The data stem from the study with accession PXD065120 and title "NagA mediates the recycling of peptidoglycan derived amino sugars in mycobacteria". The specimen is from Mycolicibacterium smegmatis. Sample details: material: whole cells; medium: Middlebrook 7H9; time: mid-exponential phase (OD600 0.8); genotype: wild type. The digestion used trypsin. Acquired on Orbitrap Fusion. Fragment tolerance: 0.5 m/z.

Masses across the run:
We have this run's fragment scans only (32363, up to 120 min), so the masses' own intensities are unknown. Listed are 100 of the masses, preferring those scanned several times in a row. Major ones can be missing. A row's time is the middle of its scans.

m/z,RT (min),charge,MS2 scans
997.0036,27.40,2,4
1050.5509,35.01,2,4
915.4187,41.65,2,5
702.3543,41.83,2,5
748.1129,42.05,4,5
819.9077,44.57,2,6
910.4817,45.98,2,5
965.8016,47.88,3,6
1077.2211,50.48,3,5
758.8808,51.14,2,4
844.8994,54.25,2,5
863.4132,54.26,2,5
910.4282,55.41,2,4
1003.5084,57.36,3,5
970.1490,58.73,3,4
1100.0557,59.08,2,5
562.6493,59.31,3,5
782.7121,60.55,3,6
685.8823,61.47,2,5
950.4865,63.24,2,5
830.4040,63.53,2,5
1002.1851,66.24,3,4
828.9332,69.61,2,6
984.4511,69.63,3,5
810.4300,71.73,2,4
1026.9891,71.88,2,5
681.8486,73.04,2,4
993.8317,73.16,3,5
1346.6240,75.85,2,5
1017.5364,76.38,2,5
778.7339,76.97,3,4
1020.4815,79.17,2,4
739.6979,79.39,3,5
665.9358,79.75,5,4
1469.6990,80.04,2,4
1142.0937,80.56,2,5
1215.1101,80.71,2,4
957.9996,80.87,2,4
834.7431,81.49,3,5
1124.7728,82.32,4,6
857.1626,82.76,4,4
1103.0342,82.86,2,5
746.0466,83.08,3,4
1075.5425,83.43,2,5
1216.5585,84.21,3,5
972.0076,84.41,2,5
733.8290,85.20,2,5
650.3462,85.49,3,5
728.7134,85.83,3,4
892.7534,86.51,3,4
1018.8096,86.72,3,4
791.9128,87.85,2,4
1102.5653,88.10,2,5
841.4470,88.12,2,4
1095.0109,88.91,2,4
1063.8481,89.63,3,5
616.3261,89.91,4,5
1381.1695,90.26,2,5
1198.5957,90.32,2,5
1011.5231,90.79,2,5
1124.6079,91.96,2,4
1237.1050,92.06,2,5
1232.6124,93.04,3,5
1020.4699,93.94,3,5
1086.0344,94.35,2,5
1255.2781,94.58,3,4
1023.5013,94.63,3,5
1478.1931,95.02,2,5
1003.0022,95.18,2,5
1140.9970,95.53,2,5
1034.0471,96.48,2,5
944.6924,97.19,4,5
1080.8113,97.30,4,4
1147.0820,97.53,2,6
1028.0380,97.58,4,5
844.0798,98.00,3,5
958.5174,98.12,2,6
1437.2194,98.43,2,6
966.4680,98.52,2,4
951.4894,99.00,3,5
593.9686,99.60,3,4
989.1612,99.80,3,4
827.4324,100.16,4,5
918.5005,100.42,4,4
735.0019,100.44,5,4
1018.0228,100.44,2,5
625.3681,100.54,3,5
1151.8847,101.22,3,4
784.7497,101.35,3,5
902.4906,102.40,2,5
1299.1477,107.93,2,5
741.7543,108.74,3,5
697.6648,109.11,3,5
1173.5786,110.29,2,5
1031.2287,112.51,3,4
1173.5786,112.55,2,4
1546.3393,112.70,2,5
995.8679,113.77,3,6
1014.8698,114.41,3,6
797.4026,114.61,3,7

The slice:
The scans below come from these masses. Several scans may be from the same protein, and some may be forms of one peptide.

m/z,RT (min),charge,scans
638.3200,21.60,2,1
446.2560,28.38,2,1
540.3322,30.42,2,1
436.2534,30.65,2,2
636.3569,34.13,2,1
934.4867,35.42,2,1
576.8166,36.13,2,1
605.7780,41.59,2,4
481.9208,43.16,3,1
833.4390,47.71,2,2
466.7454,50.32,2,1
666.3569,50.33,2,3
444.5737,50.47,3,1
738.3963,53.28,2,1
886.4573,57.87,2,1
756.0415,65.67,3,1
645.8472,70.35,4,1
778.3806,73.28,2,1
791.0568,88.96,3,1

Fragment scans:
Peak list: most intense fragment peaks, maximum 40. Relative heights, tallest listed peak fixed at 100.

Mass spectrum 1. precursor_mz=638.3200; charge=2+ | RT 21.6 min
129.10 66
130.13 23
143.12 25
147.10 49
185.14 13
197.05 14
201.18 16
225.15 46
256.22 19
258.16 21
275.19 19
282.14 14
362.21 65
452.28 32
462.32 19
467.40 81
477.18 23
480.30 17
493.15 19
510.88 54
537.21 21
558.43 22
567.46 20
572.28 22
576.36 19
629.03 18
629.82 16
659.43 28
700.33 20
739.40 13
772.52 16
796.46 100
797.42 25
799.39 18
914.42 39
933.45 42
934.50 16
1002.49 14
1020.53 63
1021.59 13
Ions assigned:
147.10 → y1
275.19 → y2
362.21 → y3
477.18 → y4
576.36 → y5
739.40 → y6
796.46 → y7
933.45 → y8
467.40 → y8^2
1020.53 → y9
510.88 → y9^2
567.46 → y10^2
143.12 → b2
256.22 → b3
480.30 → b5
537.21 → b6
700.33 → b7
799.39 → b8
914.42 → b9
129.10 → y1-H2O
258.16 → y2-NH3
1002.49 → y9-H2O
462.32 → b5-H2O
452.28 → a5
558.43 → y10-H2O^2 or y5-H2O
797.42 → y7 isotope
934.50 → y8 isotope
1021.59 → y9 isotope
Possible identities:
1) AAISHGYVDSQK	confident

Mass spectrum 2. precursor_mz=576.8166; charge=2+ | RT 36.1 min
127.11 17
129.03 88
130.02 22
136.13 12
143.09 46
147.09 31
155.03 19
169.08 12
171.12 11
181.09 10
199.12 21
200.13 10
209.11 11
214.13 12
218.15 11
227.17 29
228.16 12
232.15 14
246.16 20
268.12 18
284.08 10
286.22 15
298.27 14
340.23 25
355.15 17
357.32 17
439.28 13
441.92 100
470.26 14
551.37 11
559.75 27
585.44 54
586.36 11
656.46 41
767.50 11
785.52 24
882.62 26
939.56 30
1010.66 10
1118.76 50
Ions assigned:
147.09 → y1
246.16 → y2
585.44 → y5
656.46 → y6
785.52 → y7
882.62 → y8
441.92 → y8^2
939.56 → y9
1010.66 → y10
143.09 → b2
214.13 → b3
129.03 → y1-H2O
767.50 → y7-H2O
340.23 → a5
470.26 → y9^2 or y4-H2O
586.36 → y5 isotope
Possible identities:
1) AAAGPEAPELVK	confident

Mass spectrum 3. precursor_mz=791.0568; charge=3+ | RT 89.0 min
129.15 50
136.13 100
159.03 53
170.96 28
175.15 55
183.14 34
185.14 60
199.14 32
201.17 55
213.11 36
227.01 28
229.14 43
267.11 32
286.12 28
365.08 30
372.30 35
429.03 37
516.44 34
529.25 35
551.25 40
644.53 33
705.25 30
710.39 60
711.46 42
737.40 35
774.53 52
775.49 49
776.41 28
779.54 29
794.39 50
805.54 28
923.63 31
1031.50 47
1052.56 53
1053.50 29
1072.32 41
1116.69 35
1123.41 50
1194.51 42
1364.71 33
Ions assigned:
175.15 → y1
551.25 → y5
737.40 → y7
794.39 → y8
923.63 → y9
1052.56 → y10
1123.41 → y11
1194.51 → y12
1364.71 → y14
1072.32 → y22^2
229.14 → b2
286.12 → b3
201.17 → a2
1053.50 → y10 isotope
Possible identities:
1) LDGADTALLHAVAAEEGSVSTGMR	confident

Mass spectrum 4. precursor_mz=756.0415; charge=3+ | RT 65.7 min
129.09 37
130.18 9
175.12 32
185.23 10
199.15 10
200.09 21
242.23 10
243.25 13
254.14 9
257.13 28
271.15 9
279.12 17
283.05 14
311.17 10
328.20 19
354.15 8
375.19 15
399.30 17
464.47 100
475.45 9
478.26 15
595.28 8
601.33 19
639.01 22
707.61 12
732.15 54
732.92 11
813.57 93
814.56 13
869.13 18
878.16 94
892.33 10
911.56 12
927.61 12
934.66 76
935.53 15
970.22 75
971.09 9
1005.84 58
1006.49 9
Ions assigned:
175.12 → y1
375.19 → y3
601.33 → y5
927.61 → y8
464.47 → y8^2
595.28 → y10^2
639.01 → y11^2
732.15 → y13^2
813.57 → y14^2
878.16 → y15^2
934.66 → y16^2
970.22 → y17^2
1005.84 → y18^2
129.09 → b2
257.13 → b3
328.20 → b4
399.30 → b5
200.09 → b5^2
869.13 → y15-H2O^2
311.17 → b4-NH3
Possible identities:
1) GAQAALEYGESFDGIRPETVR	confident

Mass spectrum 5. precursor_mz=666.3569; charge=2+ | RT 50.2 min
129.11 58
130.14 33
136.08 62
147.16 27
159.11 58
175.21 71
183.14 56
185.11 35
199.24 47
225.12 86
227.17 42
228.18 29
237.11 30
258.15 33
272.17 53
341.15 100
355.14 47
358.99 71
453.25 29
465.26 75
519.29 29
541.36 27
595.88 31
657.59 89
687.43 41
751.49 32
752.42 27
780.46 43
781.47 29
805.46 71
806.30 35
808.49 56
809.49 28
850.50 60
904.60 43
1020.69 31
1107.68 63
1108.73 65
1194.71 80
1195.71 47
Ions assigned:
175.21 → y1
850.50 → y7
1020.69 → y9
1107.68 → y10
1194.71 → y11
225.12 → b2
519.29 → y4-NH3
541.36 → a6
657.59 → parent-H2O^2
1195.71 → y11 isotope
Possible identities:
1) HSSGLSVQTFLR	probable

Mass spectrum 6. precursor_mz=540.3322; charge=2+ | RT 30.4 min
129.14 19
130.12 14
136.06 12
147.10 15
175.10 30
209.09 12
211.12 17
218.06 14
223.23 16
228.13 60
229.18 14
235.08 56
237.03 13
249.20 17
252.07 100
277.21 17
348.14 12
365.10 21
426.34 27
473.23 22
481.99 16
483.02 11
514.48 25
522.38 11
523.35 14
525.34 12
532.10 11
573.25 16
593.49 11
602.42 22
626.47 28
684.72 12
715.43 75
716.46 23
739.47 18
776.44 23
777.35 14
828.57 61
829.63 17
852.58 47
Ions assigned:
147.10 → y1
218.06 → y2
525.34 → y5
626.47 → y6
739.47 → y7
852.58 → y8
228.13 → b2
129.14 → y1-H2O
211.12 → b2-NH3
426.34 → y4 or a4
Possible identities:
1) VQILTVHAAK	confident

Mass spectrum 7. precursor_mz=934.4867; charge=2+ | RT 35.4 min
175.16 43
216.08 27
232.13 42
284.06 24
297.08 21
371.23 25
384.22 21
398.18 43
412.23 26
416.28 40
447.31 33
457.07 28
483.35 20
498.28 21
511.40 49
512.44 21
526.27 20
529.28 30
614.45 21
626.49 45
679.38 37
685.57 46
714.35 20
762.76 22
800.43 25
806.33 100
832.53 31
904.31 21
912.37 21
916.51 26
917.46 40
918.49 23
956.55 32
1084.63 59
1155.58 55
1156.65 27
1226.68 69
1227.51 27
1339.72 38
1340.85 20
Ions assigned:
447.31 → y3
800.43 → y6
956.55 → y8
1084.63 → y10
1155.58 → y11
1226.68 → y12
1339.72 → y13
416.28 → b4
529.28 → b5
297.08 → b3-H2O
398.18 → b4-H2O
511.40 → b5-H2O
614.45 → a6
685.57 → y5 or a7
512.44 → b5-H2O isotope
1156.65 → y11 isotope
1227.51 → y12 isotope
1340.85 → y13 isotope
Possible identities:
1) VTNTLIAAGAGVDTHYHK	confident

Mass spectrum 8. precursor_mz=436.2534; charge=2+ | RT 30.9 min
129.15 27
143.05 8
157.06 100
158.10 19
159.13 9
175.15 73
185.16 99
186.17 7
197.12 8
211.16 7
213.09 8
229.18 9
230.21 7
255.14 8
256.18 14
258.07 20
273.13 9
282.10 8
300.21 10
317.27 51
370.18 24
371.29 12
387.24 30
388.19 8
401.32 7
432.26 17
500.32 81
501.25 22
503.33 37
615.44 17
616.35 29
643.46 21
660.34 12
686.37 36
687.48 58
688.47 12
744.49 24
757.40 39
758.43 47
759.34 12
Ions assigned:
175.15 → y1
273.13 → y5^2
157.06 → b2
256.18 → y2-H2O
211.16 → b3-NH3
129.15 → a2
Possible identities:
1) GVAVVGDVR	unlikely
2) IDNIVAAR	unlikely
The fragments do not clearly separate these candidates.

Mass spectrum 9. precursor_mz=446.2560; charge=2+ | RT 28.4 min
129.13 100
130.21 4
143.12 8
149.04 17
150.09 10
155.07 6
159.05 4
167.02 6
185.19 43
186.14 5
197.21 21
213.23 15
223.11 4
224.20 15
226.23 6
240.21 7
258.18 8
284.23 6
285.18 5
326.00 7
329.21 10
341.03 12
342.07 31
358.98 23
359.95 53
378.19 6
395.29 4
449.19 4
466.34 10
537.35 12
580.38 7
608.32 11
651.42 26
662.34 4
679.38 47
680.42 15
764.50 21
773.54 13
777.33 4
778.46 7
Ions assigned:
395.29 → y3
466.34 → y4
537.35 → y5
608.32 → y6
679.38 → y7
778.46 → y8
213.23 → b2
284.23 → b3
378.19 → y3-NH3
449.19 → y4-NH3
662.34 → y7-NH3
185.19 → a2
680.42 → y7 isotope
Possible identities:
1) LVAAAAGYR	confident

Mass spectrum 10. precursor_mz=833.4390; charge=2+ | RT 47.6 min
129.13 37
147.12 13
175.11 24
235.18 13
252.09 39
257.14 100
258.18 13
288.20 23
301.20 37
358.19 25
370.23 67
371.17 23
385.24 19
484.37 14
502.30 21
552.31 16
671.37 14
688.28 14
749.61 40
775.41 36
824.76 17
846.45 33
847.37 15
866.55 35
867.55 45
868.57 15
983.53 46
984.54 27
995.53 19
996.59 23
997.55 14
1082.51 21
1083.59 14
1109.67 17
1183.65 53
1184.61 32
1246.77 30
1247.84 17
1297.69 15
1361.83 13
Ions assigned:
147.12 → y1
301.20 → y3
358.19 → y4
502.30 → y6
688.28 → y7
775.41 → y8
846.45 → y9
983.53 → y10
1082.51 → y11
1183.65 → y12
129.13 → b2
257.14 → b3
370.23 → b4
484.37 → y6-H2O
671.37 → y7-NH3
824.76 → parent-H2O^2
371.17 → b4 isotope
847.37 → y9 isotope
984.54 → y10 isotope
1083.59 → y11 isotope
1184.61 → y12 isotope
Possible identities:
1) GAQLITVHASWGSGPGK	confident

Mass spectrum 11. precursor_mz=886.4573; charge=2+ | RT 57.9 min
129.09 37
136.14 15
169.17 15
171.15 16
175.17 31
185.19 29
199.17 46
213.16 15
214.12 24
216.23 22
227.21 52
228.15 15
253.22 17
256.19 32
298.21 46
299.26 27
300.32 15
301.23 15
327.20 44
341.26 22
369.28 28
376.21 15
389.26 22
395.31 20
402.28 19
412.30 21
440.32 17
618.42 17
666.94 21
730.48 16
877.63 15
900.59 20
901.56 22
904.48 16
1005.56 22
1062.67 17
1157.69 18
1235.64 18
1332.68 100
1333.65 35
Ions assigned:
389.26 → y3
904.48 → y8
1005.56 → y9
1235.64 → y11
618.42 → y11^2
1332.68 → y12
666.94 → y12^2
227.21 → b2
298.21 → b3
369.28 → b4
440.32 → b5
199.17 → a2
341.26 → a4
412.30 → a5
877.63 → parent-H2O^2
1333.65 → y12 isotope
Possible identities:
1) LLAAAPTETAEEADRIT	confident

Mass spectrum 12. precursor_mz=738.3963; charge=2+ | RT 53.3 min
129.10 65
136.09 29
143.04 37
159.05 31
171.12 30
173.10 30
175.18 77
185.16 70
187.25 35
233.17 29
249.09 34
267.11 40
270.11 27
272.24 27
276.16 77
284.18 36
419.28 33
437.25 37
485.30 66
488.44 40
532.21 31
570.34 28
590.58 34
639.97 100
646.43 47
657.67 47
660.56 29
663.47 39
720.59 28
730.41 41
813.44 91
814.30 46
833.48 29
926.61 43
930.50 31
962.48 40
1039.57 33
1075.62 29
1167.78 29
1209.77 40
Ions assigned:
175.18 → y1
276.16 → y2
488.44 → y4
813.44 → y7
926.61 → y8
1039.57 → y9
1209.77 → y11
267.11 → b2
437.25 → b4
663.47 → b6
249.09 → b2-H2O
419.28 → b4-H2O
814.30 → y7 isotope
Possible identities:
1) EHGLLLPVEPDTR	confident

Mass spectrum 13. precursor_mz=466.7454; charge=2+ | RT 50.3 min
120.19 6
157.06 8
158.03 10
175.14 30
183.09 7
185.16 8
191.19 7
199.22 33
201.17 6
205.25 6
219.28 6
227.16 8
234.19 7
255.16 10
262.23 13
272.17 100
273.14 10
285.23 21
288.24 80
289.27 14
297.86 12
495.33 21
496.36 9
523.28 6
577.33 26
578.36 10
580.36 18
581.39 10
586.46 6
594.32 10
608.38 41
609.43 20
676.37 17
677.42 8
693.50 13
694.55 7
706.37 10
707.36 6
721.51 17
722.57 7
Ions assigned:
175.14 → y1
272.17 → y2
706.37 → y6
227.16 → b2
157.06 → y1-H2O
158.03 → y1-NH3
255.16 → y2-NH3
199.22 → a2
120.19 → F immonium
Possible identities:
1) LIGDFDPR	possible

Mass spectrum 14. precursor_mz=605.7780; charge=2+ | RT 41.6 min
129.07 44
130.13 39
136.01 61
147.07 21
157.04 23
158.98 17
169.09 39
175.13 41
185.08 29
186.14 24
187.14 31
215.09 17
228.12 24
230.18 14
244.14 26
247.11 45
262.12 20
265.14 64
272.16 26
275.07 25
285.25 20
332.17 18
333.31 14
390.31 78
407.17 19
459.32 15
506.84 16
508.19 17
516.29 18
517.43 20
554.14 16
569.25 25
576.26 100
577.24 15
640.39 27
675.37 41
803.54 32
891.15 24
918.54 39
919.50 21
Ions assigned:
175.13 → y1
262.12 → y2
390.31 → y3
576.26 → y4
675.37 → y5
803.54 → y6
918.54 → y7
157.04 → y1-H2O
244.14 → y2-H2O
275.07 → b2-H2O
265.14 → a2
136.01 → Y immonium
158.98 → W immonium
577.24 → y4 isotope
919.50 → y7 isotope
Possible identities:
1) EYDQVWQSR	confident

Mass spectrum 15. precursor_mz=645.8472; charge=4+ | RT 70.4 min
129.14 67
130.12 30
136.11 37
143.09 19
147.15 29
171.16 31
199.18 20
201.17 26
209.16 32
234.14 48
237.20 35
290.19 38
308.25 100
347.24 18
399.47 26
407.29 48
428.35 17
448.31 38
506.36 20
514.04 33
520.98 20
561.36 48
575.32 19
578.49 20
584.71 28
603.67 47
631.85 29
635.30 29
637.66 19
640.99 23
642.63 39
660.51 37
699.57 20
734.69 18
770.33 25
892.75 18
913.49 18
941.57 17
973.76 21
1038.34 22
Ions assigned:
147.15 → y1
234.14 → y2
347.24 → y3
448.31 → y4
561.36 → y5
660.51 → y6
399.47 → y7^2
941.57 → y9
520.98 → y10^2
578.49 → y11^2
642.63 → y12^2
734.69 → y14^2
514.04 → y15^3
973.76 → y18^2
1038.34 → y19^2
171.16 → b2
308.25 → b3
407.29 → b4
506.36 → b5
635.30 → b6
913.49 → b8
892.75 → b17^2
129.14 → y1-H2O
290.19 → b3-H2O
143.09 → a2
136.11 → Y immonium
Possible identities:
1) GIHVVEYDEAALKDVSGHVITLSK	confident

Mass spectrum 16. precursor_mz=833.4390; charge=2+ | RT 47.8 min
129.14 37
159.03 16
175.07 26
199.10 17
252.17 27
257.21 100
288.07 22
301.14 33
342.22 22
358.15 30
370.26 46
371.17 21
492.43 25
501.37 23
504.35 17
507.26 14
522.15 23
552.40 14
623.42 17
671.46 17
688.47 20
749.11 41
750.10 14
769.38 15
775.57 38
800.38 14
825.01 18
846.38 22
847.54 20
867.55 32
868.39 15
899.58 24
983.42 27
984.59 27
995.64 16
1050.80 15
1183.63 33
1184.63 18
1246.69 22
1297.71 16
The same precursor as scan 10 and at about the same time. Recurring here: that scan's b4, y3, y4, y7, y8, y9, y10 and y12.
Ions assigned:
301.14 → y3
358.15 → y4
688.47 → y7
775.57 → y8
846.38 → y9
983.42 → y10
492.43 → y10^2
1183.63 → y12
769.38 → y15^2
129.14 → b2
257.21 → b3
370.26 → b4
671.46 → y7-NH3
342.22 → a4
159.03 → W immonium
1184.63 → y12 isotope
Possible identities:
1) GAQLITVHASWGSGPGK	confident

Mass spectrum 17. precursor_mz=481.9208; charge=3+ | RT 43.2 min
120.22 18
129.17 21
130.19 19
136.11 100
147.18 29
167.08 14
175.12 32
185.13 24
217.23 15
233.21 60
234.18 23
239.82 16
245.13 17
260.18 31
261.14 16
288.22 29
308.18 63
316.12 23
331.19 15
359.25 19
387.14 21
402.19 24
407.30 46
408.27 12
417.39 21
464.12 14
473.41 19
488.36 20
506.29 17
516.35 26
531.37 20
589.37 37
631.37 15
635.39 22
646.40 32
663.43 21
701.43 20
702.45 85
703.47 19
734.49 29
Relative to scan 15, the neutral mass is about 1136.62 Da lighter. Shared peaks include that scan's b3, b4, b5, b6 and y1.
Ions assigned:
147.18 → y1
260.18 → y2
331.19 → y3
402.19 → y4
531.37 → y5
646.40 → y6
308.18 → b3
407.30 → b4
506.29 → b5
635.39 → b6
129.17 → y1-H2O
488.36 → b5-H2O
136.11 → Y immonium
408.27 → b4 isotope
Possible identities:
1) GIHVVEYDEAALK	confident

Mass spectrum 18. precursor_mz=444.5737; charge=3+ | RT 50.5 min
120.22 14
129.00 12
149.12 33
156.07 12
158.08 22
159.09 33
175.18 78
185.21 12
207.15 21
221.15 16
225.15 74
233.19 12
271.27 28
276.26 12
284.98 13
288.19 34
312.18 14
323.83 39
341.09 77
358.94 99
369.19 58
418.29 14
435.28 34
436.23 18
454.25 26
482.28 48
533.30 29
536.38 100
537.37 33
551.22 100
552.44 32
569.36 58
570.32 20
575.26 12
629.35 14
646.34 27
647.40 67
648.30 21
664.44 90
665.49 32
Ions assigned:
175.18 → y1
288.19 → y2
435.28 → y3
536.38 → y4
664.44 → y5
225.15 → b2
312.18 → b3
369.19 → b4
185.21 → b4^2
569.36 → b6
271.27 → y2-NH3
418.29 → y3-NH3
646.34 → y5-H2O
207.15 → b2-H2O
276.26 → b6-H2O^2
454.25 → a5
482.28 → b5 or y8^2
120.22 → F immonium
537.37 → y4 isotope
570.32 → b6 isotope
665.49 → y5 isotope
Possible identities:
1) HSSGLSVQTFLR	confident

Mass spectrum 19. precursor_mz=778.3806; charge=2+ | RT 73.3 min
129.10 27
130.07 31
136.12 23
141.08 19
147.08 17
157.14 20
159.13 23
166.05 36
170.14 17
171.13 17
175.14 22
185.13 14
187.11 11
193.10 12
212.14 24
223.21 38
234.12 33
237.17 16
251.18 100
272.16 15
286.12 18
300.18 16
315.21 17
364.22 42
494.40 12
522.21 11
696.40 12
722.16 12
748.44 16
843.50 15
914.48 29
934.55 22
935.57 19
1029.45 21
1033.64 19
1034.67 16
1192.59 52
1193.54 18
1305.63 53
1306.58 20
Ions assigned:
175.14 → y1
696.40 → y6
843.50 → y7
914.48 → y8
1029.45 → y9
1192.59 → y10
1305.63 → y11
722.16 → y12^2
251.18 → b2
364.22 → b3
157.14 → y1-H2O
223.21 → a2
136.12 → Y immonium
1193.54 → y10 isotope
1306.58 → y11 isotope
Possible identities:
1) IHLYDAFGFTESR	confident

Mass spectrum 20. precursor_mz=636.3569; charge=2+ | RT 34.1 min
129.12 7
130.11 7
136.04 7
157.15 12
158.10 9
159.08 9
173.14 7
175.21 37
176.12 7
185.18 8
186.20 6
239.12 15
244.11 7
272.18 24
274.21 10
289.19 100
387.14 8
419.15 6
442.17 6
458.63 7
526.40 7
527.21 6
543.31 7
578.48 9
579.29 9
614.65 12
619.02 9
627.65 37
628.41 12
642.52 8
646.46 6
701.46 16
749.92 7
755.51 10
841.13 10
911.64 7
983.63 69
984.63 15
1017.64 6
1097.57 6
Ions assigned:
175.21 → y1
289.19 → y2
701.46 → y6
642.52 → b6
755.51 → b7
983.63 → b9
1097.57 → b10
157.15 → y1-H2O
272.18 → y2-NH3
387.14 → y3-NH3
239.12 → b2-NH3
543.31 → a5
627.65 → parent-H2O^2
984.63 → b9 isotope
Possible identities:
1) VRDTVAILDNR	confident

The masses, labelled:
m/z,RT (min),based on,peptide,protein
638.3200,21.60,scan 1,AAISHGYVDSQK,mtc28
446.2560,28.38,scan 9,LVAAAAGYR,cpfC
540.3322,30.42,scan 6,VQILTVHAAK,DNA 3'-5' helicase (I7FZ56)
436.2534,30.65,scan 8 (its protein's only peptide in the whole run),GVAVVGDVR (only a guess),"Short chain dehydrogenase (A0R1V0), if the peptide is right (rests on one peptide)"
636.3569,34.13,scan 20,VRDTVAILDNR,"Hydrolase, carbon-nitrogen family protein (A0QQY9)"
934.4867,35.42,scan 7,VTNTLIAAGAGVDTHYHK,"Hydrolase, carbon-nitrogen family protein (A0QQY9)"
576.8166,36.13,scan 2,AAAGPEAPELVK,cpfC
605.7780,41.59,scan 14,EYDQVWQSR,cpfC
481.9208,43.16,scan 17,GIHVVEYDEAALK,hisD
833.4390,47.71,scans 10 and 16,GAQLITVHASWGSGPGK,"Hydrolase, carbon-nitrogen family protein (A0QQY9)"
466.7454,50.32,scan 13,LIGDFDPR (only a guess),"mtc28, if the peptide is right"
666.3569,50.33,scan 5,HSSGLSVQTFLR,hisD
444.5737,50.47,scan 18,HSSGLSVQTFLR,hisD
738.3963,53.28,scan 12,EHGLLLPVEPDTR,DNA 3'-5' helicase (I7FZ56)
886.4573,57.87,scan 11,LLAAAPTETAEEADRIT,DNA 3'-5' helicase (I7FZ56)
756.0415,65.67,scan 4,GAQAALEYGESFDGIRPETVR,hisD
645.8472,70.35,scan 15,GIHVVEYDEAALKDVSGHVITLSK,hisD
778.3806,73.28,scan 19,IHLYDAFGFTESR,"Hydrolase, carbon-nitrogen family protein (A0QQY9)"
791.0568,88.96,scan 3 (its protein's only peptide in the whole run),LDGADTALLHAVAAEEGSVSTGMR,ChsH2 C-terminal OB-fold domain-containing protein (I7FLK4) (rests on one peptide)

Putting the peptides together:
- Scans 2, 9 and 14: 3 peptides of Coproporphyrin III ferrochelatase (cpfC, A0QX29). These scans cover residues 130-141 and 206-223 of its 340 residues.
- Scans 4, 5, 15, 17 and 18: 4 peptides of Histidinol dehydrogenase (hisD, A0QX81). These scans cover residues 53-73 and 393-428 of its 445 residues.
- Scans 6, 11 and 12: 3 peptides of DNA 3'-5' helicase (MSMEI_1900, I7FZ56). These scans cover residues 129-141, 659-668 and 1079-1095 of its 1095 residues.
- Scans 7, 10, 16, 19 and 20: 4 peptides of Hydrolase, carbon-nitrogen family protein (MSMEG_0924, A0QQY9). These scans cover residues 90-120, 159-175 and 249-259 of its 266 residues.